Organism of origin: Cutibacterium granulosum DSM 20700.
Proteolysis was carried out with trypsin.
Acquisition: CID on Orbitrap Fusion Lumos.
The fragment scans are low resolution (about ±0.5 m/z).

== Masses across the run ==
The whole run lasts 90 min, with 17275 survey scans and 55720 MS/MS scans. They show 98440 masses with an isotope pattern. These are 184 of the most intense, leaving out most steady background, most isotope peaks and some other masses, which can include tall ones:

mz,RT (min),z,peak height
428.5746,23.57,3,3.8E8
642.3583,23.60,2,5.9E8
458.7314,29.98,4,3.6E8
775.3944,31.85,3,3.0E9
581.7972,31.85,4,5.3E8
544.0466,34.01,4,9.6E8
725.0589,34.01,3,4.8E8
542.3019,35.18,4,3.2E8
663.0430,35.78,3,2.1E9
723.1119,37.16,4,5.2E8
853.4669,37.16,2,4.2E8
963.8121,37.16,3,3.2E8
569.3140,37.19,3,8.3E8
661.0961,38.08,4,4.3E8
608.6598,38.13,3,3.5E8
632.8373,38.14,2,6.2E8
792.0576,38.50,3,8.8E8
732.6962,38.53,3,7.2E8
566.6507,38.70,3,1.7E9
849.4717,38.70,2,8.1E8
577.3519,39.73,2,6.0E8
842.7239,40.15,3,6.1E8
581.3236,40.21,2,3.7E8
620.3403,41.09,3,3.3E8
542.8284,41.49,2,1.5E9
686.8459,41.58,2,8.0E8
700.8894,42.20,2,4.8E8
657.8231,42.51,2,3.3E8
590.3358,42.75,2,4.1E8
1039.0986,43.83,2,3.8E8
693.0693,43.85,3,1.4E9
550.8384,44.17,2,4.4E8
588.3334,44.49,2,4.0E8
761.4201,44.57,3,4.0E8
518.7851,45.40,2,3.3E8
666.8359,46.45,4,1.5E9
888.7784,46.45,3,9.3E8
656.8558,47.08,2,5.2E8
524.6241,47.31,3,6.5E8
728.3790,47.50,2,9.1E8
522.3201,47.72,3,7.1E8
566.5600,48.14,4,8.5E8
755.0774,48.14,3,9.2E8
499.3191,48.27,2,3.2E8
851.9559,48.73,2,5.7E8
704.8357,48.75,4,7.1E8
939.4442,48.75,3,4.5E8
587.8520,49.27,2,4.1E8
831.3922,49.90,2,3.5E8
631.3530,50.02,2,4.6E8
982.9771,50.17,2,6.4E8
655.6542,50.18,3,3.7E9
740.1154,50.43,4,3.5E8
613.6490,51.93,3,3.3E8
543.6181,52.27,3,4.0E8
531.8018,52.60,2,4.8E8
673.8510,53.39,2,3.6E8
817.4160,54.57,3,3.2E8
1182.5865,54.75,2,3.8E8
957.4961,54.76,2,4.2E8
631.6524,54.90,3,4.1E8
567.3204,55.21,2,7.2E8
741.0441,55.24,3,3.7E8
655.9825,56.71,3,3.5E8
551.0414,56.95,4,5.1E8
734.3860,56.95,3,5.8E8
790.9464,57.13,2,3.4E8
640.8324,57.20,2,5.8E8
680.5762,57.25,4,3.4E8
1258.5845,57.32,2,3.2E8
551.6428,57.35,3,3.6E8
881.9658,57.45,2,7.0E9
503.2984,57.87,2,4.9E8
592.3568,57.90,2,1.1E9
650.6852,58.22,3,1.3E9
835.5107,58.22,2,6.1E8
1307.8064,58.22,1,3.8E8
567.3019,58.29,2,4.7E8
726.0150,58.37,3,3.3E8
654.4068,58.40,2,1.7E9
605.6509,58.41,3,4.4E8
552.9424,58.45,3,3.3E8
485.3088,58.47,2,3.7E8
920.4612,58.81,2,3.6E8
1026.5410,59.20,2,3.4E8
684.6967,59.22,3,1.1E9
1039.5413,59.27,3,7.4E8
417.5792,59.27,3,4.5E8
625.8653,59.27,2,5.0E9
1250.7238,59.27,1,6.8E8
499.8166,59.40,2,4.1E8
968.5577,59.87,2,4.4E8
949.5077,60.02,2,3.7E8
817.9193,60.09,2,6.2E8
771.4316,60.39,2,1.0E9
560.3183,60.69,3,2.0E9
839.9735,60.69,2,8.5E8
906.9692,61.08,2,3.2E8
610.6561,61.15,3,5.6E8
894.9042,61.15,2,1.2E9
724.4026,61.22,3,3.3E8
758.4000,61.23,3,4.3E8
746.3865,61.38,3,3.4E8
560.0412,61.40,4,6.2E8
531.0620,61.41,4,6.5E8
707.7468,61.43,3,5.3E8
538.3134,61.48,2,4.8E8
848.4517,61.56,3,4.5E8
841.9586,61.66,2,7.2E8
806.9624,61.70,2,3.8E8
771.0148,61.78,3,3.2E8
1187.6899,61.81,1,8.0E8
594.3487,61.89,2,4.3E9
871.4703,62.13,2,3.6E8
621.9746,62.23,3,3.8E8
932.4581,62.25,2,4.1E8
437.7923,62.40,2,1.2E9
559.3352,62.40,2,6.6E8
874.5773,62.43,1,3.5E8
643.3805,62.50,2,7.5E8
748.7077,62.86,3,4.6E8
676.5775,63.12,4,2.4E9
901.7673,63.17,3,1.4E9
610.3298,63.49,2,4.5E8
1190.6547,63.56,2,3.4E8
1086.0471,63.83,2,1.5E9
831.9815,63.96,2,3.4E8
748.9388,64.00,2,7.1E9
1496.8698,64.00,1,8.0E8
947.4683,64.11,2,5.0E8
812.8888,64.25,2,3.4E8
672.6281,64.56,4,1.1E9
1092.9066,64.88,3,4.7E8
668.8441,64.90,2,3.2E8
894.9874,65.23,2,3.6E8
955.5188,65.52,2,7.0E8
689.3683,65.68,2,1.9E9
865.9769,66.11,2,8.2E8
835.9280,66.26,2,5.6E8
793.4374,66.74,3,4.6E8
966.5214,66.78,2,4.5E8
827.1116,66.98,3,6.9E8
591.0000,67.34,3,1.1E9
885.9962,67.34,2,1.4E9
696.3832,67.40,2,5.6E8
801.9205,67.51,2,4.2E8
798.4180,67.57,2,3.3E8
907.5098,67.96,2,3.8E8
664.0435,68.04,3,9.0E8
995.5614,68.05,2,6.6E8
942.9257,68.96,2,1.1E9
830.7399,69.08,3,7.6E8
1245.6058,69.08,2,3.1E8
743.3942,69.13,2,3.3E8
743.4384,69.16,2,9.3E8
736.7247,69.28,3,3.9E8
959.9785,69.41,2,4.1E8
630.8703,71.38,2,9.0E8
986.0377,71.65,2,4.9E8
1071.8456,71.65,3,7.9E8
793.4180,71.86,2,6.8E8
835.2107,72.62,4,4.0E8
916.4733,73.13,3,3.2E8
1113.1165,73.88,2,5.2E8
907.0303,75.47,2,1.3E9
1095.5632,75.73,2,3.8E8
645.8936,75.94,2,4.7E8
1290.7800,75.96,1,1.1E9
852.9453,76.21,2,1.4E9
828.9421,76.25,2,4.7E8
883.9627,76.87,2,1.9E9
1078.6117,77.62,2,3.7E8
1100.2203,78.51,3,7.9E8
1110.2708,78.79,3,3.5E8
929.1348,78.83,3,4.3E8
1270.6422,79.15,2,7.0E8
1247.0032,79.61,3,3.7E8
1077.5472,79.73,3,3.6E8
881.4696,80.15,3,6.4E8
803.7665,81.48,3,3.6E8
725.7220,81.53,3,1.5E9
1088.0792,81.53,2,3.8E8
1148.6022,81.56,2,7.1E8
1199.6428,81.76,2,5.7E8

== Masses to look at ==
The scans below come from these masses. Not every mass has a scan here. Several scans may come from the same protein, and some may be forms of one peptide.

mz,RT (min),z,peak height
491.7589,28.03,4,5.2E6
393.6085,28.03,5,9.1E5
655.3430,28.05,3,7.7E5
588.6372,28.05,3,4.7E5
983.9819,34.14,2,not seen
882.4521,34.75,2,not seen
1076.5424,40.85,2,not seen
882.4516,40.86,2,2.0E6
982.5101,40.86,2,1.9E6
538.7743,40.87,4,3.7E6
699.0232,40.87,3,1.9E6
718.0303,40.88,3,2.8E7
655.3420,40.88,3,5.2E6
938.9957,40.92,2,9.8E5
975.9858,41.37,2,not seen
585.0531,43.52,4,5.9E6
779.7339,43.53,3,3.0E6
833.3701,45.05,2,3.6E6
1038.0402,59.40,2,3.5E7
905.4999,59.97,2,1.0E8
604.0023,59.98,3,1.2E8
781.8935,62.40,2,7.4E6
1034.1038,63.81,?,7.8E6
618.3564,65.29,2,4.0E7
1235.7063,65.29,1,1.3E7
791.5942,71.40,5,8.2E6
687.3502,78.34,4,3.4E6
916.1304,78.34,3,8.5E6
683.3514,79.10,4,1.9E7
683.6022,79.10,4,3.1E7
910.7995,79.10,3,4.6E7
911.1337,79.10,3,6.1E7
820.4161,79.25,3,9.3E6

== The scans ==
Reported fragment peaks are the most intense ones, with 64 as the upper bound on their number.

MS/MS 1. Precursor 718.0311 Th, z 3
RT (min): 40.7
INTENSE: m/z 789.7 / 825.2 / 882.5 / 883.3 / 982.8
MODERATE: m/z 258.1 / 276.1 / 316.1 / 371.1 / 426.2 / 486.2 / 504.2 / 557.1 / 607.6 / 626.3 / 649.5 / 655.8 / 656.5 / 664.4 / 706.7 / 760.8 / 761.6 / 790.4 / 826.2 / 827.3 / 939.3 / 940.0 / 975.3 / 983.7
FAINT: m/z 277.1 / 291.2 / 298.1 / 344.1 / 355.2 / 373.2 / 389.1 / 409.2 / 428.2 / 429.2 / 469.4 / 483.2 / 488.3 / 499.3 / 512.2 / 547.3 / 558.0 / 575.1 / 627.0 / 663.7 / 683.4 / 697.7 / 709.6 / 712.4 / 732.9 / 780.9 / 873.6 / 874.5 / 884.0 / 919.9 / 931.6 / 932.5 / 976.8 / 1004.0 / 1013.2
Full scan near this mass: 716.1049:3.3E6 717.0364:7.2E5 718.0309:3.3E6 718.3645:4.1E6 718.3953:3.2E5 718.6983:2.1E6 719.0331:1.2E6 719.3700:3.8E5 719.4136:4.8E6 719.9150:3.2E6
Best hit: GMSLDAGGHLTHGFRPNISGK 0.99
Fragment matches: 276.1 = b3, 291.2 = y3, 371.1 = b4-H2O, 389.1 = b4, 486.2 = b5-H2O, 504.2 = b5, 557.1 = b6-H2O or y10²⁺, 575.1 = b6, 607.6 = y11²⁺, 626.3 = y18³⁺, 664.4 = y12²⁺, 732.9 = y13²⁺, 789.7 = y15²⁺, 825.2 = y16²⁺, 882.5 = y17²⁺, 939.3 = b10, 975.3 = y9 or b19²⁺, 982.8 = y19²⁺

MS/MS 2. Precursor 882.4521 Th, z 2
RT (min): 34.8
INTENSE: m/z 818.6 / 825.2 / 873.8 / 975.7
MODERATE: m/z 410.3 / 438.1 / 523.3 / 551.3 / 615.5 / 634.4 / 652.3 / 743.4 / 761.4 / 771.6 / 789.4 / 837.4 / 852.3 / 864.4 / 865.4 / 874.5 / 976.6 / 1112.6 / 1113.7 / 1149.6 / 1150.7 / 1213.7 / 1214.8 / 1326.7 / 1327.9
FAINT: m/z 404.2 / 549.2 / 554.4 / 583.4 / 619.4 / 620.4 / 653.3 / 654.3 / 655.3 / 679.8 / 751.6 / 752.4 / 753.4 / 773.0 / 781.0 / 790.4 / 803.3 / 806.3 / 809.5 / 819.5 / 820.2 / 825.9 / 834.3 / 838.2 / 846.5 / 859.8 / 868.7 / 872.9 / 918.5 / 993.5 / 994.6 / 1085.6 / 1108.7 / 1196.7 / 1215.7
Best hit: DAGGHLTHGFRPNISGK 0.99
Fragment matches: 404.2 = y4, 410.3 = a5, 438.1 = b5, 523.3 = a6, 551.3 = b6, 615.5 = y6, 634.4 = b7-H2O, 652.3 = b7, 653.3 = b7 M+1, 771.6 = y7, 789.4 = b8, 790.4 = b8 M+1, 825.2 = y16²⁺, 846.5 = b9, 873.8 = parent-H2O²⁺, 918.5 = y8, 975.7 = y9, 976.6 = y9 M+1, 993.5 = b10, 1112.6 = y10, 1113.7 = y10 M+1, 1149.6 = b11, 1150.7 = b11 M+1, 1196.7 = y11-NH3, 1213.7 = y11, 1214.8 = y11 M+1, 1326.7 = y12

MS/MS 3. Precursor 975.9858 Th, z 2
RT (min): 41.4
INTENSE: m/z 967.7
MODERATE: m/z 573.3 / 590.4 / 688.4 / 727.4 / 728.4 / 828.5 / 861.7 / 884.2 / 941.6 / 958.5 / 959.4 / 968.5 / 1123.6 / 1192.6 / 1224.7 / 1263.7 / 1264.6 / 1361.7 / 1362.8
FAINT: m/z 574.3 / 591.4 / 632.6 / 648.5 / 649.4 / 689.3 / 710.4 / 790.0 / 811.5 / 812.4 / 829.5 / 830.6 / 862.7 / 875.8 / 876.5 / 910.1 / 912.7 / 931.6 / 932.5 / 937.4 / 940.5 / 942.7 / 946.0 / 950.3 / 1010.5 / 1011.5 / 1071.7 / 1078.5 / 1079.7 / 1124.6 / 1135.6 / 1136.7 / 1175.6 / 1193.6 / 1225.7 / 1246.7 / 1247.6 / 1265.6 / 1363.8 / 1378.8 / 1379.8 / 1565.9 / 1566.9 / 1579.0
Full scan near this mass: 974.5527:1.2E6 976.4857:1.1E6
Best hit: AIGMSLDAGGHLTHGFRPN 0.99
Fragment matches: 573.3 = b6 or y5-NH3, 590.4 = y5, 591.4 = y5 M+1, 632.6 = y12²⁺, 688.4 = b7, 689.3 = b7 M+1, 710.4 = y6-NH3, 727.4 = y6, 728.4 = y6 M+1, 790.0 = y15²⁺, 811.5 = y7-NH3, 828.5 = y7, 829.5 = y7 M+1, 861.7 = b17²⁺, 884.2 = y17²⁺, 940.5 = y18²⁺, 941.6 = y8, 942.7 = y8 M+1, 1010.5 = b11, 1078.5 = y9, 1079.7 = y9 M+1, 1123.6 = b12, 1124.6 = b12 M+1, 1135.6 = y10, 1136.7 = y10 M+1, 1175.6 = y11-NH3, 1192.6 = y11, 1193.6 = y11 M+1, 1224.7 = b13, 1225.7 = b13 M+1, 1246.7 = y12-NH3, 1247.6 = y12-NH3 M+1, 1263.7 = y12, 1264.6 = y12 M+1, 1361.7 = b14, 1362.8 = b14 M+1, 1378.8 = y13, 1379.8 = y13 M+1, 1565.9 = b16, 1579.0 = y15

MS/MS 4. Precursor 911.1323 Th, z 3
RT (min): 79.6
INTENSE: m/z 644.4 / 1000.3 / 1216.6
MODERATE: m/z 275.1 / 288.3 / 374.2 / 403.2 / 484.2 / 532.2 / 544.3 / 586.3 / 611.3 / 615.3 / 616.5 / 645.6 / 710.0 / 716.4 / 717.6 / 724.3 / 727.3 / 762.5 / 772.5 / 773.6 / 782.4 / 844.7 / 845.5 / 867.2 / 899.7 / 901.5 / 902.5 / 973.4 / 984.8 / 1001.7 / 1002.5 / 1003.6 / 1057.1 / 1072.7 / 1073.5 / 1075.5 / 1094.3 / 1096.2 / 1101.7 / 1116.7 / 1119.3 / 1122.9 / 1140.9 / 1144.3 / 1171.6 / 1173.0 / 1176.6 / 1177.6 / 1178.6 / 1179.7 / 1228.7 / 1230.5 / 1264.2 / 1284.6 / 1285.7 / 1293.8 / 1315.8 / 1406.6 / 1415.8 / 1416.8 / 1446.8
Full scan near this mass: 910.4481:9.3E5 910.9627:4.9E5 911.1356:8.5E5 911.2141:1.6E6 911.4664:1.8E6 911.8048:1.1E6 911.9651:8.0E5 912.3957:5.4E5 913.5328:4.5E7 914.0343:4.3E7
Best hit: MREIADEVGAVLMVDMAHFAGLVAGK via the M+1 peak 0.99
Fragment matches: 275.1 = y3, 288.3 = b2, 374.2 = y4, 544.3 = y6, 586.3 = b11²⁺, 615.3 = y7, 716.4 = b6, 762.5 = y8, 899.7 = y9, 1001.7 = b9, 1072.7 = b10, 1073.5 = b10 M+1, 1094.3 = b20²⁺, 1101.7 = y11, 1122.9 = b21²⁺, 1171.6 = b11, 1216.6 = y12, 1228.7 = b23²⁺, 1264.2 = b24²⁺, 1284.6 = b12, 1285.7 = b12 M+1, 1315.8 = y13, 1415.8 = b13, 1446.8 = y14

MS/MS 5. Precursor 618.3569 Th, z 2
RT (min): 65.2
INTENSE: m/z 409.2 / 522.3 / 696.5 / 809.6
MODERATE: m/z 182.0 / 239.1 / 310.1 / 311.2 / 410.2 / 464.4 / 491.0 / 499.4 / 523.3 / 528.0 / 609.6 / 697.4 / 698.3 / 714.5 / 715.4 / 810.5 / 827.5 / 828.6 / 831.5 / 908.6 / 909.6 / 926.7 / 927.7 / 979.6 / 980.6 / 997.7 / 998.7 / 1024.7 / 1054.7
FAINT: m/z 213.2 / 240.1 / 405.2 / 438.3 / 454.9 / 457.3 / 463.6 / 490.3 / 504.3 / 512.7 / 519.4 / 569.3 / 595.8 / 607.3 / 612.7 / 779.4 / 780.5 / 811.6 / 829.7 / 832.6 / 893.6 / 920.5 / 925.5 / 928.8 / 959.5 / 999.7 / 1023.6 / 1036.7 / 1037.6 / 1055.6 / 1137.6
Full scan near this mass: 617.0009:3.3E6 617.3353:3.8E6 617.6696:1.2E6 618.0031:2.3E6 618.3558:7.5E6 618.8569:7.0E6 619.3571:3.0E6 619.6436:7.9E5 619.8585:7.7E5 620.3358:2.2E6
Best hit: EFKPLVIVAGY 0.99
Fragment matches: 182.0 = y1, 239.1 = y2, 310.1 = y3, 405.2 = b3, 409.2 = y4, 410.2 = y4 M+1, 499.4 = b9²⁺, 504.3 = y5-H2O, 522.3 = y5, 523.3 = y5 M+1, 528.0 = b10²⁺, 609.6 = parent-H2O²⁺, 696.5 = b6-H2O, 714.5 = b6, 715.4 = b6 M+1, 809.6 = b7-H2O, 827.5 = b7, 831.5 = y8, 832.6 = y8 M+1, 908.6 = b8-H2O, 909.6 = b8-NH3, 926.7 = b8, 927.7 = b8 M+1, 959.5 = y9, 979.6 = b9-H2O, 997.7 = b9, 1036.7 = b10-H2O, 1054.7 = b10, 1055.6 = b10 M+1

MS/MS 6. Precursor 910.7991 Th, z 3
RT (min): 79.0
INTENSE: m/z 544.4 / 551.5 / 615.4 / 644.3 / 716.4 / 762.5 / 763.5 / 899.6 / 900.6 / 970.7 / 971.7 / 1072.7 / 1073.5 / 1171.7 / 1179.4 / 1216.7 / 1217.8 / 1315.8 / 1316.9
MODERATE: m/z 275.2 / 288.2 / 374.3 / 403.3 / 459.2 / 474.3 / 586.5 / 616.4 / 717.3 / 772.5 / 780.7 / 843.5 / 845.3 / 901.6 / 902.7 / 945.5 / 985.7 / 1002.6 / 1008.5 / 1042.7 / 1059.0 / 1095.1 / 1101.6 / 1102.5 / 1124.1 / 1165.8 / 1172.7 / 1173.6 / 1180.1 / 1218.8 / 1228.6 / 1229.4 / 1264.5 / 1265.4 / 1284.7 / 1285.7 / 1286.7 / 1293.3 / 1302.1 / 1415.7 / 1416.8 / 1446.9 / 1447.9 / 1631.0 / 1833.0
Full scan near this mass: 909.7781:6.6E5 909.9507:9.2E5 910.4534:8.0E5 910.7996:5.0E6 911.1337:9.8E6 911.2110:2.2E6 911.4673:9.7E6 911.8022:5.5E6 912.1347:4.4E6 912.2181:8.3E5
Best hit: MREIADEVGAVLMVDMAHFAGLVAGK 0.99
Fragment matches: 275.2 = y3, 288.2 = b2, 374.3 = y4, 544.4 = y6, 551.5 = y11²⁺, 586.5 = b11²⁺, 615.4 = y7, 616.4 = y7 M+1, 716.4 = b6, 717.3 = b6 M+1, 762.5 = y8, 763.5 = y8 M+1, 772.5 = y23³⁺, 780.7 = y15²⁺, 843.5 = b24³⁺, 899.6 = y9, 970.7 = y10, 1008.5 = y20²⁺, 1072.7 = b10, 1101.6 = y11, 1102.5 = y11 M+1, 1171.7 = b11, 1172.7 = b11 M+1, 1179.4 = b22²⁺, 1216.7 = y12, 1217.8 = y12 M+1, 1228.6 = b23²⁺, 1264.5 = b24²⁺, 1284.7 = b12, 1315.8 = y13, 1415.7 = b13, 1416.8 = b13 M+1, 1446.9 = y14

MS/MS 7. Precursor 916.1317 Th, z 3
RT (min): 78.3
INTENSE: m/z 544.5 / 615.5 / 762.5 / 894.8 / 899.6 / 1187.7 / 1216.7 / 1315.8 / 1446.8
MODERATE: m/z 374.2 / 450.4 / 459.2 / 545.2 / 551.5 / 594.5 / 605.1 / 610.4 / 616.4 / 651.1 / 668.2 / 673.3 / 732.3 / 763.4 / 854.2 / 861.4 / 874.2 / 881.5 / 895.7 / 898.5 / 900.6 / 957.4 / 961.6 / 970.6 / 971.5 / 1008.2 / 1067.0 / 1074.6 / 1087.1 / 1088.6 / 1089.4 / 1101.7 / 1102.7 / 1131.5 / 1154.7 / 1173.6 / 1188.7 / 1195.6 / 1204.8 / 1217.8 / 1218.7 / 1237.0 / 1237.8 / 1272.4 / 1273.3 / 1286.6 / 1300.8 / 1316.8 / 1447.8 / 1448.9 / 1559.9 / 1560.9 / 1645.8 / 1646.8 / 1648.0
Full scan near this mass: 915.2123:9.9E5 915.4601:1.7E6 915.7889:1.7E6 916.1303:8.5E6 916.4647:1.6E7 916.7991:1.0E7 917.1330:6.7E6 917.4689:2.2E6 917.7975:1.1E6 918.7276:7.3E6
Against scan 6, this peptide measures about 16.00 Da heavier. Recurring here: that scan's y9, y10, y11, y11²⁺, y12, y13, y14 and y20²⁺. Shifted by that mass, divided by the ion's charge: scan 6's b6 to 732.3, b10 to 1088.6, b11 to 1187.7, b11²⁺ to 594.5, b23²⁺ to 1237.0.
Best hit: M[Oxidation]REIADEVGAVLMVDMAHFAGLVAGK 0.99
Fragment matches: 374.2 = y4, 450.4 = y9²⁺, 544.5 = y6, 551.5 = y11²⁺, 594.5 = b11²⁺, 615.5 = y7, 616.4 = y7 M+1, 651.1 = b12²⁺, 732.3 = b6, 762.5 = y8, 763.4 = y8 M+1, 861.4 = b7, 899.6 = y9, 900.6 = y9 M+1, 970.6 = y10, 971.5 = y10 M+1, 1008.2 = y20²⁺, 1088.6 = b10, 1089.4 = b10 M+1, 1101.7 = y11, 1102.7 = y11 M+1, 1187.7 = b11, 1188.7 = b11 M+1, 1216.7 = y12, 1217.8 = y12 M+1, 1237.0 = b23²⁺, 1272.4 = b24²⁺, 1300.8 = b12 or b25²⁺, 1315.8 = y13, 1316.8 = y13 M+1, 1446.8 = y14, 1447.8 = y14 M+1, 1559.9 = y15, 1645.8 = b15, 1646.8 = b15 M+1

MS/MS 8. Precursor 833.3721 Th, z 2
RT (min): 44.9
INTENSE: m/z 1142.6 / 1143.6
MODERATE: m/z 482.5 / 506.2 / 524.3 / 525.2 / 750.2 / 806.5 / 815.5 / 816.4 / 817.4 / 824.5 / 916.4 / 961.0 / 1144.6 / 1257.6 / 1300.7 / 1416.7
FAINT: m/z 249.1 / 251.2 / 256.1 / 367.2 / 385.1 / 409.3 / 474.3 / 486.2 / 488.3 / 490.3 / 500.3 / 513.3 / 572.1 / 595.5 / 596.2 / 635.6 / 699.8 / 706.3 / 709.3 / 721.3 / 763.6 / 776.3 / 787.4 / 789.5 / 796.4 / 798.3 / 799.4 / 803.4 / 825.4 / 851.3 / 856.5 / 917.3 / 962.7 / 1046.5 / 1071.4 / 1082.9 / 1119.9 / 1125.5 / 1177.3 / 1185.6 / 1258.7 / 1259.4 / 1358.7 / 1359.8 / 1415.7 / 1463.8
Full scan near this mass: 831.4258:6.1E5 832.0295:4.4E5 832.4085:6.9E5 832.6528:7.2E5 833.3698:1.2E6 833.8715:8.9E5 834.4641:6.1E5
Best hit: SYGTDPETGYLDYGK 0.99
Fragment matches: 251.2 = b2, 367.2 = y3, 409.3 = b4, 482.5 = y4, 506.2 = b5-H2O, 524.3 = b5, 595.5 = y5, 750.2 = b7, 798.3 = y7-NH3, 815.5 = y7, 816.4 = y7 M+1, 824.5 = parent-H2O²⁺, 851.3 = b8, 916.4 = y8, 917.3 = y8 M+1, 1071.4 = b10, 1125.5 = y10-NH3, 1142.6 = y10, 1143.6 = y10 M+1, 1257.6 = y11, 1258.7 = y11 M+1, 1358.7 = y12, 1359.8 = y12 M+1, 1415.7 = y13

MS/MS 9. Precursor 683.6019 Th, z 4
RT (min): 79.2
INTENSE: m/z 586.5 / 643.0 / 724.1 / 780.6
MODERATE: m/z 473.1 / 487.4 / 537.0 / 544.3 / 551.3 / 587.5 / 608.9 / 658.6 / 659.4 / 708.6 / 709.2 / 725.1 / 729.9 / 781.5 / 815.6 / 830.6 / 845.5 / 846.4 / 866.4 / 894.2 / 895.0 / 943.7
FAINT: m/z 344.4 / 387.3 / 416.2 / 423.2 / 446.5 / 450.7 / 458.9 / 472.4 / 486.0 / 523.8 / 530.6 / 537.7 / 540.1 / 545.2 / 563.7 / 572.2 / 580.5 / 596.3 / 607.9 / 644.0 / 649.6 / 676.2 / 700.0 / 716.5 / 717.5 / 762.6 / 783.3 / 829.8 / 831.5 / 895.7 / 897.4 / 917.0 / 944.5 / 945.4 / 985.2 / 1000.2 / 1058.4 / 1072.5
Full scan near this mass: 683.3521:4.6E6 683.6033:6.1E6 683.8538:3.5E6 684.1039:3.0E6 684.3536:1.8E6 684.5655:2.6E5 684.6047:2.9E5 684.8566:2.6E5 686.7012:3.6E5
Best hit: MREIADEVGAVLMVDMAHFAGLVAGK via the M+1 peak 0.99
Fragment matches: 473.1 = b8²⁺, 486.0 = y10²⁺, 487.4 = y5, 537.0 = b10²⁺, 544.3 = y6, 545.2 = y6 M+1, 551.3 = y11²⁺, 586.5 = b11²⁺, 608.9 = y12²⁺, 643.0 = b12²⁺, 658.6 = y13²⁺, 708.6 = b13²⁺, 716.5 = b6, 724.1 = y14²⁺, 729.9 = b20³⁺, 762.6 = y8, 780.6 = y15²⁺, 815.6 = b15²⁺, 845.5 = b7, 846.4 = b7 M+1, 894.2 = y18²⁺, 943.7 = y19²⁺, 985.2 = b18²⁺, 1072.5 = b10

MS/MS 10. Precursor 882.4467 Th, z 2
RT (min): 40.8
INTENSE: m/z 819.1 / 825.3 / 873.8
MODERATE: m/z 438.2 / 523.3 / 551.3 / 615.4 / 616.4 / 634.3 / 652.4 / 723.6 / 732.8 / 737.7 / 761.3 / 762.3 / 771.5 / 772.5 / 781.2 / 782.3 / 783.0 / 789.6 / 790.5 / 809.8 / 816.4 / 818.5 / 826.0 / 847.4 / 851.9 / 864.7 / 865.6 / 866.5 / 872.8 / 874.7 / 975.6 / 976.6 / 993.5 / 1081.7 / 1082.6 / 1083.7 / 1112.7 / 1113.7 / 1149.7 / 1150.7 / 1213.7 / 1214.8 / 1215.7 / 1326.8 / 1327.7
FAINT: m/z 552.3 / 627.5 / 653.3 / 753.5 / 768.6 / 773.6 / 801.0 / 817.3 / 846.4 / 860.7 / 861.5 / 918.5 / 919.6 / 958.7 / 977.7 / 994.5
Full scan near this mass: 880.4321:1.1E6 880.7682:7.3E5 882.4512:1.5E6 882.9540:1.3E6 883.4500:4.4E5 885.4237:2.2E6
The same precursor as scan 2, but 6 min later. Shared peaks include that scan's y6, y7, y8, y9, y10, y11, y12 and y16²⁺.
Best hit: DAGGHLTHGFRPNISGK 0.90
Fragment matches: 438.2 = b5, 523.3 = a6, 551.3 = b6, 552.3 = b6 M+1, 615.4 = y6, 616.4 = y6 M+1, 634.3 = b7-H2O, 652.4 = b7, 653.3 = b7 M+1, 753.5 = y7-H2O, 771.5 = y7, 789.6 = y15²⁺, 825.3 = y16²⁺, 846.4 = b9, 873.8 = parent-H2O²⁺, 918.5 = y8, 975.6 = y9, 976.6 = y9 M+1, 993.5 = b10, 994.5 = b10 M+1, 1112.7 = y10, 1113.7 = y10 M+1, 1149.7 = b11, 1150.7 = b11 M+1, 1213.7 = y11, 1326.8 = y12, 1327.7 = y12 M+1

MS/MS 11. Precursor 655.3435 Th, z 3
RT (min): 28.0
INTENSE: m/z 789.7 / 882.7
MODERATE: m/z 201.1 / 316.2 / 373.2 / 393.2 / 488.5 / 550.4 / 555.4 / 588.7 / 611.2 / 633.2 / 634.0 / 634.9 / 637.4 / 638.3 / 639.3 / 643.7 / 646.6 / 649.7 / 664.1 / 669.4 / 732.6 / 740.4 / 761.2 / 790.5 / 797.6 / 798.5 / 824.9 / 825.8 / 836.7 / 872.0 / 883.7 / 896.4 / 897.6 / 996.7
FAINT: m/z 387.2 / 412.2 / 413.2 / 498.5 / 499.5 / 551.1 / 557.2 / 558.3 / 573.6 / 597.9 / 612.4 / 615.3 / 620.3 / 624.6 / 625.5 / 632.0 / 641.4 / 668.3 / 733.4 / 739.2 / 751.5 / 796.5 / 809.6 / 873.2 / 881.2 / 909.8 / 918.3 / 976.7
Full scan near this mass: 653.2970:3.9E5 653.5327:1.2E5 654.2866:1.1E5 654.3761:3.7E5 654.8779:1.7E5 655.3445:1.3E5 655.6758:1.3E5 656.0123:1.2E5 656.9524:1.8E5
Compared with scan 1, the neutral mass is about 188.06 Da lighter. Recurring here: scan 1's y12²⁺, y13²⁺, y15²⁺, y16²⁺ and y17²⁺. Moved by the same mass: scan 1's b4 to 201.1 (b2 here), b5 to 316.2 (b3 here), b10 to 751.5 (b8 here).
Best hit: SLDAGGHLTHGFRPNISGK 0.99
Fragment matches: 201.1 = b2, 316.2 = b3, 387.2 = b4 or y4-NH3, 488.5 = y9²⁺, 557.2 = y10²⁺, 615.3 = y6, 620.3 = b7-H2O, 649.7 = parent-H2O³⁺, 664.1 = y12²⁺, 732.6 = y13²⁺, 751.5 = b8, 761.2 = y14²⁺, 789.7 = y15²⁺, 824.9 = y16²⁺, 881.2 = b17²⁺, 882.7 = y17²⁺, 909.8 = b18²⁺

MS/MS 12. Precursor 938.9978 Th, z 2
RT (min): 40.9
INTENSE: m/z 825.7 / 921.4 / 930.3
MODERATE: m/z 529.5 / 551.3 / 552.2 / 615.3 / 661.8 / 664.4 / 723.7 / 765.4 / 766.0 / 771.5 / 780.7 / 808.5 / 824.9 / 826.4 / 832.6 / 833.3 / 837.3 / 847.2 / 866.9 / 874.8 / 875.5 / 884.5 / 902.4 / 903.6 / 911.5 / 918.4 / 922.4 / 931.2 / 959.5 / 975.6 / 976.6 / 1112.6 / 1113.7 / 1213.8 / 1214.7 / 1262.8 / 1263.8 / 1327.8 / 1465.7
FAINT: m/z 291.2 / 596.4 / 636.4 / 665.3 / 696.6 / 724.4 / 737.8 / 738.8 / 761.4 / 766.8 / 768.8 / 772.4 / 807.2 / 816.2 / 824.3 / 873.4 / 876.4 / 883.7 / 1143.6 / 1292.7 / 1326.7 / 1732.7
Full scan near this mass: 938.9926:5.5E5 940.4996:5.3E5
Relative to scan 11, this peptide measures about 87.03 Da lighter. The peaks in common include that scan's y6 and y16²⁺. Moved by the same mass: scan 11's b8 to 664.4 (b7 here).
Best hit: LDAGGHLTHGFRPNISGK 0.99
Fragment matches: 291.2 = y3, 551.3 = b6, 615.3 = y6, 636.4 = a7, 664.4 = b7, 665.3 = b7 M+1, 765.4 = b8, 771.5 = y7, 824.9 = y16²⁺, 873.4 = y17-H2O²⁺, 884.5 = b9-H2O, 902.4 = b9, 918.4 = y8, 930.3 = parent-H2O²⁺, 959.5 = b10, 975.6 = y9, 976.6 = y9 M+1, 1112.6 = y10, 1113.7 = y10 M+1, 1213.8 = y11, 1326.7 = y12

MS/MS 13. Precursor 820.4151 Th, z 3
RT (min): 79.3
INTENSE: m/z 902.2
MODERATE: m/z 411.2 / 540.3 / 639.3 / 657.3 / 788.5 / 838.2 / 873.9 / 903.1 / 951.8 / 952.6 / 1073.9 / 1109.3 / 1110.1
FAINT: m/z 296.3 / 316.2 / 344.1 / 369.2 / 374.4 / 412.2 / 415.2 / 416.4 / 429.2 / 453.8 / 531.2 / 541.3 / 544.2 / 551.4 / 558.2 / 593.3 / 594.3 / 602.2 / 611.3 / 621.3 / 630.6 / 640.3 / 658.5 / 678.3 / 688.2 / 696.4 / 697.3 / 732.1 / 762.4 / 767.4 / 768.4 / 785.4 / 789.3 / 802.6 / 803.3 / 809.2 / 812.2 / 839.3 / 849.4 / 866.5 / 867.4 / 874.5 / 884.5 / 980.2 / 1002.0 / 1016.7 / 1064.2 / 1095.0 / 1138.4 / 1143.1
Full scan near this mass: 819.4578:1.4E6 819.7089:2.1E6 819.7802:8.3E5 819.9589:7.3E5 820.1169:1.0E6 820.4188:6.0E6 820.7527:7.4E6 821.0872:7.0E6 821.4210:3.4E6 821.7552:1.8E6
Relative to scan 7, this peptide measures about 287.15 Da lighter. The peaks in common include scan 7's y4, y6 and y8.
Best hit: EIADEVGAVLM[Oxidation]VDMAHFAGLVAGK 0.90; alternatively EIADEVGAVLMVDM[Oxidation]AHFAGLVAGK 0.10
Fragment matches under the best match: 296.3 = b3-H2O, 374.4 = y4, 411.2 = b4-H2O, 412.2 = b4-H2O M+1, 429.2 = b4, 540.3 = b5-H2O, 541.3 = b5-H2O M+1, 544.2 = y6, 558.2 = b5, 639.3 = b6-H2O, 640.3 = b6-H2O M+1, 657.3 = b6, 696.4 = b7-H2O, 697.3 = b7-H2O M+1, 732.1 = y14²⁺, 762.4 = y8, 767.4 = b8-H2O, 768.4 = b8-H2O M+1, 785.4 = b8, 788.5 = y15²⁺, 838.2 = y16²⁺, 849.4 = b16²⁺, 866.5 = b9-H2O, 873.9 = y17²⁺, 884.5 = b9, 902.2 = y18²⁺, 951.8 = y19²⁺, 1073.9 = y21²⁺, 1109.3 = y22²⁺

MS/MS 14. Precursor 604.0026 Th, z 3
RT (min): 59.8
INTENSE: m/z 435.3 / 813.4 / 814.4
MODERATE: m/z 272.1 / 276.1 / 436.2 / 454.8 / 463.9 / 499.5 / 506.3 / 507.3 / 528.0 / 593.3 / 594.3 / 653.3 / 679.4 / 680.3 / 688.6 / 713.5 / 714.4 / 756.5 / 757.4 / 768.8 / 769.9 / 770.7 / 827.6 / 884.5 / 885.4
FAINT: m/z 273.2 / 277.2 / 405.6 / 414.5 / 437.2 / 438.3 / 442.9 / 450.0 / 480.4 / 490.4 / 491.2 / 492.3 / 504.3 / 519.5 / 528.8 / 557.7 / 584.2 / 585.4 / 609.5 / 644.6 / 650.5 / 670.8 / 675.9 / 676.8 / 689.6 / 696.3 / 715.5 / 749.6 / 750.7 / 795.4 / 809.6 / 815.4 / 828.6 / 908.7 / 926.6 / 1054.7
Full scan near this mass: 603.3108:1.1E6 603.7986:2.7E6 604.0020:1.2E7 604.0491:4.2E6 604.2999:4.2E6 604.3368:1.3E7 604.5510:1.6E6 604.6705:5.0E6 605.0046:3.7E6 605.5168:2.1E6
Compared with scan 5, this peptide measures about 574.29 Da heavier. Shared peaks include that scan's b6, b7, b8, b9²⁺, b10 and b10²⁺. Shifted by that mass: that scan's y1 to 756.5 (y6 here), y2 to 813.4 (y7 here), y3 to 884.5 (y8 here).
Best hit: EFKPLVIVAGYSAYPR 0.99
Fragment matches: 272.1 = y2, 414.5 = b7²⁺, 435.3 = y3, 436.2 = y3 M+1, 442.9 = y8²⁺, 454.8 = b8-H2O²⁺, 463.9 = b8²⁺, 492.3 = y9²⁺, 499.5 = b9²⁺, 506.3 = y4, 507.3 = y4 M+1, 528.0 = b10²⁺, 593.3 = y5, 594.3 = y5 M+1, 609.5 = b11²⁺, 653.3 = b12²⁺, 679.4 = b13-H2O²⁺, 688.6 = b13²⁺, 696.3 = b6-H2O, 714.4 = b6, 715.5 = b6 M+1, 756.5 = y6, 757.4 = y6 M+1, 769.9 = b14²⁺, 795.4 = y7-H2O, 809.6 = b7-H2O or b15-H2O²⁺, 813.4 = y7, 814.4 = y7 M+1, 827.6 = b7, 828.6 = b7 M+1, 884.5 = y8, 885.4 = y8 M+1, 908.7 = b8-H2O, 926.6 = b8, 1054.7 = b10

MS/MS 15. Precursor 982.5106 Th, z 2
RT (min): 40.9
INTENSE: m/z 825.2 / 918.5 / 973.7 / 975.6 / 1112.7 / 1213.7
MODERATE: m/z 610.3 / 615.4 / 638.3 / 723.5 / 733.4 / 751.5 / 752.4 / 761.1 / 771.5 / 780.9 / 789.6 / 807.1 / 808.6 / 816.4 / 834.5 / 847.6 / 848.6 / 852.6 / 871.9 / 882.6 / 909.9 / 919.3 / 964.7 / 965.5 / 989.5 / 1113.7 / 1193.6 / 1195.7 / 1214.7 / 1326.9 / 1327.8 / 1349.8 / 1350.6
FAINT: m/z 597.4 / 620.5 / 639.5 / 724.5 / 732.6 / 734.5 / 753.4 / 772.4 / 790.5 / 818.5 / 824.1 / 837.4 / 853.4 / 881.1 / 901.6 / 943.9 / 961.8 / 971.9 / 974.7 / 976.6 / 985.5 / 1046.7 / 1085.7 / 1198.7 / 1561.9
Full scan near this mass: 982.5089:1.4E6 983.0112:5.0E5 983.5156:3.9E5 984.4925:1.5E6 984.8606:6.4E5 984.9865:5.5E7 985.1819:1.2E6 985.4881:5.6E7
Same neutral mass as scan 11, in a different charge state, but 13 min later. Shared peaks include that scan's b8, b17²⁺, y6, y13²⁺, y14²⁺, y15²⁺, y16²⁺ and y17²⁺.
Best hit: SLDAGGHLTHGFRPNISGK 0.99
Fragment matches: 597.4 = y6-H2O or b12²⁺, 610.3 = a7, 615.4 = y6, 620.5 = b7-H2O, 638.3 = b7, 639.5 = b7 M+1, 723.5 = a8 or y13-H2O²⁺, 732.6 = y13²⁺, 733.4 = b8-H2O, 734.5 = b8-H2O M+1, 751.5 = b8, 752.4 = b8 M+1, 761.1 = y14²⁺, 771.5 = y7, 772.4 = y7 M+1, 789.6 = y15²⁺, 825.2 = y16²⁺, 834.5 = b9-H2O, 852.6 = b9, 881.1 = b17²⁺, 882.6 = y17²⁺, 901.6 = y8-NH3, 918.5 = y8, 973.7 = parent-H2O²⁺, 975.6 = y9, 976.6 = y9 M+1, 989.5 = b10, 1046.7 = b11, 1112.7 = y10, 1113.7 = y10 M+1, 1193.6 = b12, 1195.7 = y11-H2O, 1213.7 = y11, 1214.7 = y11 M+1, 1326.9 = y12, 1327.8 = y12 M+1, 1349.8 = b13, 1350.6 = b13 M+1

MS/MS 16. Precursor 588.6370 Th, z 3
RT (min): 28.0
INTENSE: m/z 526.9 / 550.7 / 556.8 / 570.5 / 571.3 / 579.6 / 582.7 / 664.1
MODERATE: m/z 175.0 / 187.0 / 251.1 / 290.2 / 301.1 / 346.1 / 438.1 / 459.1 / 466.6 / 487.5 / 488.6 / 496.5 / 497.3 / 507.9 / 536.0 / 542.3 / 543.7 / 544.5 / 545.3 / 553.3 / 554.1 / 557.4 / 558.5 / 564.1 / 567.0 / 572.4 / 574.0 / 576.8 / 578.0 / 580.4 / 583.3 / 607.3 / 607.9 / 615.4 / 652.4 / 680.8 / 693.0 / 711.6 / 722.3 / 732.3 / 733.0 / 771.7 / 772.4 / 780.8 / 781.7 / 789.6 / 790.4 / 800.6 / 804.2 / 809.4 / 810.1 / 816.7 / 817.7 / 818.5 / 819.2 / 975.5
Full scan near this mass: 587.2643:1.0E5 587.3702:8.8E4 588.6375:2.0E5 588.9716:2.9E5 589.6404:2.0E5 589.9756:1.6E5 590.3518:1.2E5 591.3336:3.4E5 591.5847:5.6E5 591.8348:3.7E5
Same neutral mass as scan 2, at another charge, but 7 min earlier. Shared peaks include that scan's b5, b7 and y6.
Best hit: DAGGHLTHGFRPNISGK 0.99
Fragment matches: 187.0 = b2, 301.1 = b4, 438.1 = b5, 488.6 = y9²⁺ or b10-H2O²⁺, 507.9 = y14³⁺, 526.9 = y15³⁺, 550.7 = y16³⁺, 556.8 = y10²⁺, 582.7 = parent-H2O³⁺, 607.3 = y11²⁺, 615.4 = y6, 652.4 = b7, 664.1 = y12²⁺, 680.8 = b13²⁺, 789.6 = y15²⁺, 800.6 = b16-H2O²⁺, 809.4 = b16²⁺, 975.5 = y9 or b10-H2O

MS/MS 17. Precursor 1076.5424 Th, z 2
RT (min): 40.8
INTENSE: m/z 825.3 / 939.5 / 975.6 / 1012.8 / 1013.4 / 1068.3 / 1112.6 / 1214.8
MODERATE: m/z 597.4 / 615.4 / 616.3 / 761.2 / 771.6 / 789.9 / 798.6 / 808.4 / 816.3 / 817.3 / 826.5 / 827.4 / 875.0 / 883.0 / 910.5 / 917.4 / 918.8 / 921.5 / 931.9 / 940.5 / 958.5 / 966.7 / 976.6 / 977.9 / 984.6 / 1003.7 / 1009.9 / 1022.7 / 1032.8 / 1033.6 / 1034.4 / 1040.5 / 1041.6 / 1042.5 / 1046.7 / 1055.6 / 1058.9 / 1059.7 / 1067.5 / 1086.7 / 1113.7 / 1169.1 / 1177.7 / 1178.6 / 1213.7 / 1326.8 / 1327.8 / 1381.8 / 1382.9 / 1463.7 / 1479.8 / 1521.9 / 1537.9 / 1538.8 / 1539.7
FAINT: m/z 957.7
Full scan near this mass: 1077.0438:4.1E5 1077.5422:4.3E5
Compared with scan 11, the neutral mass is about 188.06 Da heavier. Recurring here: that scan's y6, y14²⁺ and y16²⁺. Shifted by that mass, divided by the ion's charge: that scan's b8 to 939.5 (b10 here), b18²⁺ to 1003.7 (b20²⁺ here).
Best hit: GMSLDAGGHLTHGFRPNISGK 0.99
Fragment matches: 597.4 = y6-H2O, 615.4 = y6, 616.3 = y6 M+1, 761.2 = y14²⁺, 771.6 = y7, 808.4 = b9-H2O, 825.3 = y16²⁺, 921.5 = b10-H2O, 939.5 = b10, 940.5 = b10 M+1, 975.6 = y9, 976.6 = y9 M+1, 1003.7 = b20²⁺, 1040.5 = b11, 1067.5 = parent-H2O²⁺, 1112.6 = y10, 1113.7 = y10 M+1, 1177.7 = b12, 1213.7 = y11, 1326.8 = y12, 1381.8 = b14, 1463.7 = y13, 1537.9 = b15, 1538.8 = b15 M+1

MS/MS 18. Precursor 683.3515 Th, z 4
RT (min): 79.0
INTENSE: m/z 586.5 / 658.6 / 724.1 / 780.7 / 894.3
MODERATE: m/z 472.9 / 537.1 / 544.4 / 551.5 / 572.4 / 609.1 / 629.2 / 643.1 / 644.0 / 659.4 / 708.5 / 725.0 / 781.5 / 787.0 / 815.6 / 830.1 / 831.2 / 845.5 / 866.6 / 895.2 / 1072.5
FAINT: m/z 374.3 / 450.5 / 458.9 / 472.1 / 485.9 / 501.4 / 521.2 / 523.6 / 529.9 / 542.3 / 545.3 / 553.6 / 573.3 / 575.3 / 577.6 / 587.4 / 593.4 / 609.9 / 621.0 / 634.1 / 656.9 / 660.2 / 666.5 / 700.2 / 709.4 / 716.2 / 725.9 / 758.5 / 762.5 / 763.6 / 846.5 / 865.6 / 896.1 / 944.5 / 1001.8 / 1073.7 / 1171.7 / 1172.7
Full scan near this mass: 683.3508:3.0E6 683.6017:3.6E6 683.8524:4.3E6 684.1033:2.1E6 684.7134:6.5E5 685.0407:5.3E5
The same neutral mass as scan 6, at another charge and at about the same time. The peaks in common include that scan's b10, b11, b11²⁺, y4, y6, y8, y11²⁺ and y15²⁺.
Best hit: MREIADEVGAVLMVDMAHFAGLVAGK 0.99
Fragment matches: 374.3 = y4, 450.5 = y9²⁺, 472.9 = b8²⁺, 485.9 = y10²⁺, 501.4 = b9²⁺, 537.1 = b10²⁺, 544.4 = y6, 545.3 = y6 M+1, 551.5 = y11²⁺, 586.5 = b11²⁺, 609.1 = y12²⁺, 643.1 = b12²⁺, 658.6 = y13²⁺, 708.5 = b13²⁺, 724.1 = y14²⁺, 762.5 = y8, 780.7 = y15²⁺, 815.6 = b15²⁺, 830.1 = y16²⁺, 845.5 = b7, 846.5 = b7 M+1, 865.6 = y17²⁺, 894.3 = y18²⁺, 944.5 = b8, 1072.5 = b10, 1171.7 = b11, 1172.7 = b11 M+1

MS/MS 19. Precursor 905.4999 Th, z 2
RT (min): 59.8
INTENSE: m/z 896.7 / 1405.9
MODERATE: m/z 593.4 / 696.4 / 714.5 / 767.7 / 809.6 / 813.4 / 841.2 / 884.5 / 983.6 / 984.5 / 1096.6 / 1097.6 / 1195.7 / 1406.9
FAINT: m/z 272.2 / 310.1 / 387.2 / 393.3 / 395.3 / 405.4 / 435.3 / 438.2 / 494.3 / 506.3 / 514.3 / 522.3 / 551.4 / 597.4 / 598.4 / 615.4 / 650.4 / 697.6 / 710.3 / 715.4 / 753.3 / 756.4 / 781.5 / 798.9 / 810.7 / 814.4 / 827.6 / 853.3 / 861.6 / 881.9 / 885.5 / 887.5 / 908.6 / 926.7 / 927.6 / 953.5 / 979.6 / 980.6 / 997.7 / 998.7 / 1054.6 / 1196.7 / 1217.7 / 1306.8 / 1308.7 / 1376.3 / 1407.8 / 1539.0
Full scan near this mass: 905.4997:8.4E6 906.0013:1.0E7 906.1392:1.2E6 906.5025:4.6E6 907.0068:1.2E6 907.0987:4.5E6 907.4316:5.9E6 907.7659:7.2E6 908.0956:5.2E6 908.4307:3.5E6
Same neutral mass as scan 14, in a different charge state and at about the same time. Recurring here: that scan's b10, y2, y3, y4, y5, y6, y7 and y8.
Best hit: EFKPLVIVAGYSAYPR 0.99
Fragment matches: 272.2 = y2, 387.2 = b3-H2O, 405.4 = b3, 435.3 = y3, 506.3 = y4, 593.4 = y5, 597.4 = b5-H2O, 615.4 = b5, 696.4 = b6-H2O, 714.5 = b6, 715.4 = b6 M+1, 756.4 = y6, 767.7 = y14²⁺, 809.6 = b7-H2O, 813.4 = y7, 814.4 = y7 M+1, 827.6 = b7, 841.2 = y15²⁺, 884.5 = y8, 885.5 = y8 M+1, 896.7 = parent-H2O²⁺, 908.6 = b8-H2O, 926.7 = b8, 927.6 = b8 M+1, 979.6 = b9-H2O, 983.6 = y9, 984.5 = y9 M+1, 997.7 = b9, 998.7 = b9 M+1, 1054.6 = b10, 1096.6 = y10, 1097.6 = y10 M+1, 1195.7 = y11, 1196.7 = y11 M+1, 1217.7 = b11, 1405.9 = y13, 1406.9 = y13 M+1, 1539.0 = b14

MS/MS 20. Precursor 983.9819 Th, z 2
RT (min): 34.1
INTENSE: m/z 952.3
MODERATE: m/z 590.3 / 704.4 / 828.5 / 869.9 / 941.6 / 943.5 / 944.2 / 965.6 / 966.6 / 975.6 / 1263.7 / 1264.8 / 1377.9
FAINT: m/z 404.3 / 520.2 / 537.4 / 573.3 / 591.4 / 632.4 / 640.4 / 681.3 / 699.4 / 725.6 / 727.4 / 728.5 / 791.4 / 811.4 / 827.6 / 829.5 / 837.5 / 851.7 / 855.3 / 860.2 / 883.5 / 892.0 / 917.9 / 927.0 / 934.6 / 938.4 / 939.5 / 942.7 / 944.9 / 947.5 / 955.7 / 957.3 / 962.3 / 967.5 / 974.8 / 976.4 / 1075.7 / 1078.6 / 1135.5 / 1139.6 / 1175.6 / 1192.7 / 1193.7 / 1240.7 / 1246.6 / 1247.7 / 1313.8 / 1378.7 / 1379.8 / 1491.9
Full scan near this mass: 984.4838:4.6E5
Against scan 3, this peptide measures about 15.99 Da heavier. Recurring here: scan 3's y6, y7, y8, y9, y10, y11, y12 and y12²⁺. Moved by the same mass, divided by the ion's charge: that scan's b7 to 704.4, b12 to 1139.6, b13 to 1240.7, b14 to 1377.9, y17²⁺ to 892.0.
Best hit: AIGM[Oxidation]SLDAGGHLTHGFRPN 0.99
Fragment matches: 573.3 = y5-NH3, 590.3 = y5, 591.4 = y5 M+1, 632.4 = y12²⁺, 704.4 = b7, 727.4 = y6, 728.5 = y6 M+1, 811.4 = y7-NH3, 828.5 = y7, 829.5 = y7 M+1, 892.0 = y17²⁺, 939.5 = y18-H2O²⁺, 941.6 = y8, 942.7 = y8 M+1, 1078.6 = y9, 1135.5 = y10, 1139.6 = b12, 1175.6 = y11-NH3, 1192.7 = y11, 1240.7 = b13, 1246.6 = y12-NH3, 1263.7 = y12, 1264.8 = y12 M+1, 1377.9 = b14, 1491.9 = y14

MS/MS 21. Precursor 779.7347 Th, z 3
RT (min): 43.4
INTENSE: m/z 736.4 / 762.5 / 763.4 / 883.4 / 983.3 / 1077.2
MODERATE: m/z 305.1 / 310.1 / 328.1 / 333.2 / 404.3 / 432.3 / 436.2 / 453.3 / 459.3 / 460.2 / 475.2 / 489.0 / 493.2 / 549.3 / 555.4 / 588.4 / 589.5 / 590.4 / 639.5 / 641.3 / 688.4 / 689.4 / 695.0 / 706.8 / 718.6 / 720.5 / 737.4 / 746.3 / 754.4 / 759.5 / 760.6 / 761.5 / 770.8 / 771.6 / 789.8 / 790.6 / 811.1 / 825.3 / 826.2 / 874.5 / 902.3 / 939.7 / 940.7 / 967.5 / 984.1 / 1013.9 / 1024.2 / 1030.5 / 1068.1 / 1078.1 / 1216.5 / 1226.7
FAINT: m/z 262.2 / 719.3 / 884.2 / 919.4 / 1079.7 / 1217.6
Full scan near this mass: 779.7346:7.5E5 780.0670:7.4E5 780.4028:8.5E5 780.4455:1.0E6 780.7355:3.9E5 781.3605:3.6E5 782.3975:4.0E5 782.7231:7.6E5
Relative to scan 1, this peptide measures about 185.11 Da heavier. The peaks in common include scan 1's y15²⁺, y16²⁺ and y19²⁺.
Best hit: AIGMSLDAGGHLTHGFRPN[Deamidated]ISGK 0.85
Fragment matches: 404.3 = y4, 432.3 = a5, 460.2 = b5, 489.0 = y9²⁺ or y13³⁺, 555.4 = b6-H2O, 688.4 = b7, 718.6 = y21³⁺, 754.4 = y7-H2O, 759.5 = b8, 761.5 = y14²⁺, 789.8 = y15²⁺, 825.3 = y16²⁺, 883.4 = y17²⁺, 919.4 = y8, 939.7 = y18²⁺, 967.5 = b19²⁺, 983.3 = y19²⁺, 1024.2 = b20²⁺, 1077.2 = y21²⁺

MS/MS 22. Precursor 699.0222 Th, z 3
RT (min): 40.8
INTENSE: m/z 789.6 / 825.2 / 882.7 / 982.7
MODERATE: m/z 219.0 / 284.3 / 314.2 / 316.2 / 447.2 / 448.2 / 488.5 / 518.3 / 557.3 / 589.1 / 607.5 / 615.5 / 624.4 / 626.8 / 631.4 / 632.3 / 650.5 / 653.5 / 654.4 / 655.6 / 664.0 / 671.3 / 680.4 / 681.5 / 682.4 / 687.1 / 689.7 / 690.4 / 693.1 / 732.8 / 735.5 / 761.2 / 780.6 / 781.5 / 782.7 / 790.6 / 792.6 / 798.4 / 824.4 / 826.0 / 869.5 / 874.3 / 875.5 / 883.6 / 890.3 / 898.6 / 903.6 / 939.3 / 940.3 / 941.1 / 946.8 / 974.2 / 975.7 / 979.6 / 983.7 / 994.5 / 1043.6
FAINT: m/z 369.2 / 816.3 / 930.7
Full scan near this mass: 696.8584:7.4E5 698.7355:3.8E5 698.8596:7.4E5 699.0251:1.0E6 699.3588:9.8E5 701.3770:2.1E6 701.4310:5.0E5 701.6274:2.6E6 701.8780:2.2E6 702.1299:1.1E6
Compared with scan 17, this peptide measures about 57.03 Da lighter. Shared peaks include that scan's y6, y9, y14²⁺ and y16²⁺.
Best hit: MSLDAGGHLTHGFRPNISGK 0.99
Fragment matches: 219.0 = b2, 314.2 = b3-H2O, 447.2 = b4, 448.2 = b4 M+1, 518.3 = y5 or b5, 557.3 = b6-H2O or y10²⁺, 607.5 = y11²⁺, 615.5 = y6, 626.8 = y18³⁺, 631.4 = b18³⁺, 655.6 = y19³⁺, 664.0 = y12²⁺, 761.2 = y14²⁺, 780.6 = b15-H2O²⁺ or y15-H2O²⁺, 789.6 = y15²⁺ or b15²⁺, 825.2 = y16²⁺, 882.7 = y17²⁺, 939.3 = y18²⁺, 946.8 = b18²⁺, 975.7 = y9, 982.7 = y19²⁺

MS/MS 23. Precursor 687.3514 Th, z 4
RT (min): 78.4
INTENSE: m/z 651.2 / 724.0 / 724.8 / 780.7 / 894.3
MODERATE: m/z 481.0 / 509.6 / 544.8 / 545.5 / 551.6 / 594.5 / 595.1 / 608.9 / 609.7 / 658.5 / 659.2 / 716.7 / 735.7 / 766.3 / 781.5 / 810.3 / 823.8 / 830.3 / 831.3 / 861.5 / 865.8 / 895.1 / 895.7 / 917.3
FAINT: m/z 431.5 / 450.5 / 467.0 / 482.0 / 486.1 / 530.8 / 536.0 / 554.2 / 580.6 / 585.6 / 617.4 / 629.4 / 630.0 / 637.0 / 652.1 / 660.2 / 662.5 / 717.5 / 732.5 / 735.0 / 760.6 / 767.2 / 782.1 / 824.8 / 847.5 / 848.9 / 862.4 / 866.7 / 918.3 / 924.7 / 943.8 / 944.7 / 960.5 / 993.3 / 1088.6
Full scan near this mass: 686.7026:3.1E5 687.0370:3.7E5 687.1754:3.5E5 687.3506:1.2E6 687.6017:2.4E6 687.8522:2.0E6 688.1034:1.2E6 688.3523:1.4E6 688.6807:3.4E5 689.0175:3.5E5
The same neutral mass as scan 7, at another charge and at about the same time. Shared peaks include scan 7's b10, b11²⁺, b12²⁺ and y11²⁺.
Best hit: M[Oxidation]REIADEVGAVLMVDMAHFAGLVAGK 0.99
Fragment matches: 431.5 = b7²⁺, 481.0 = b8²⁺, 509.6 = b9²⁺, 544.8 = b10²⁺, 551.6 = y11²⁺, 594.5 = b11²⁺, 608.9 = y12²⁺, 617.4 = b5, 651.2 = b12²⁺, 658.5 = y13²⁺, 716.7 = b13²⁺, 724.0 = y14²⁺, 766.3 = b14²⁺ or y23-H2O³⁺, 780.7 = y15²⁺, 823.8 = b15²⁺, 830.3 = y16²⁺, 865.8 = y17²⁺, 894.3 = y18²⁺, 960.5 = b8, 1088.6 = b10

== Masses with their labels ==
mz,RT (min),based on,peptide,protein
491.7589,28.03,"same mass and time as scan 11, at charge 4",SLDAGGHLTHGFRPNISGK,glyA
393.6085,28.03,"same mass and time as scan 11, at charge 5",SLDAGGHLTHGFRPNISGK,glyA
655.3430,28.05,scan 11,SLDAGGHLTHGFRPNISGK,glyA
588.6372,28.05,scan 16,DAGGHLTHGFRPNISGK,glyA
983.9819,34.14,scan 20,AIGM[Oxidation]SLDAGGHLTHGFRPN,glyA
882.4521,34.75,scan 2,DAGGHLTHGFRPNISGK,glyA
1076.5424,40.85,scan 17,GMSLDAGGHLTHGFRPNISGK,glyA
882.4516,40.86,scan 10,DAGGHLTHGFRPNISGK,glyA
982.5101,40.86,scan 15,SLDAGGHLTHGFRPNISGK,glyA
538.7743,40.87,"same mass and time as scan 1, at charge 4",GMSLDAGGHLTHGFRPNISGK,glyA
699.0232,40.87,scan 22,MSLDAGGHLTHGFRPNISGK,glyA
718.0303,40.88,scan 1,GMSLDAGGHLTHGFRPNISGK,glyA
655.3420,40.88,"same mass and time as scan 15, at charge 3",SLDAGGHLTHGFRPNISGK,glyA
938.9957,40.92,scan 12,LDAGGHLTHGFRPNISGK,glyA
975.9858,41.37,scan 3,AIGMSLDAGGHLTHGFRPN,glyA
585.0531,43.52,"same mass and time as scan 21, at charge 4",AIGMSLDAGGHLTHGFRPN[Deamidated]ISGK,glyA
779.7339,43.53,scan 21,AIGMSLDAGGHLTHGFRPN[Deamidated]ISGK,glyA
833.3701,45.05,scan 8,SYGTDPETGYLDYGK,glyA
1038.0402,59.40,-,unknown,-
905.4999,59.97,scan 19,EFKPLVIVAGYSAYPR,glyA
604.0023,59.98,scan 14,EFKPLVIVAGYSAYPR,glyA
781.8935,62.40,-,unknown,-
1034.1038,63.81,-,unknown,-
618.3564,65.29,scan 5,EFKPLVIVAGY,glyA
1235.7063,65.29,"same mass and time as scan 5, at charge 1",EFKPLVIVAGY,glyA
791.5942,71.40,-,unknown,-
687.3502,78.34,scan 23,M[Oxidation]REIADEVGAVLMVDMAHFAGLVAGK,glyA
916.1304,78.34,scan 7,M[Oxidation]REIADEVGAVLMVDMAHFAGLVAGK,glyA
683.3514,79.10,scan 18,MREIADEVGAVLMVDMAHFAGLVAGK,glyA
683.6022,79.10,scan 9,MREIADEVGAVLMVDMAHFAGLVAGK via the M+1 peak,glyA
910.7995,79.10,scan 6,MREIADEVGAVLMVDMAHFAGLVAGK,glyA
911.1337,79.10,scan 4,MREIADEVGAVLMVDMAHFAGLVAGK via the M+1 peak,glyA
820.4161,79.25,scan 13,EIADEVGAVLM[Oxidation]VDMAHFAGLVAGK (site uncertain),glyA

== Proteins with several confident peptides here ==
- Scans 1, 2, 3, 4, 5, 6, 7, 8, 9, 10, 11, 12, 13, 14, 15, 16, 17, 18, 19, 20, 21, 22 and 23: 12 peptides of Serine hydroxymethyltransferase (glyA, U1FBK2). These scans cover residues 167-189, 195-209, 216-231 and 238-263 of its 489 residues.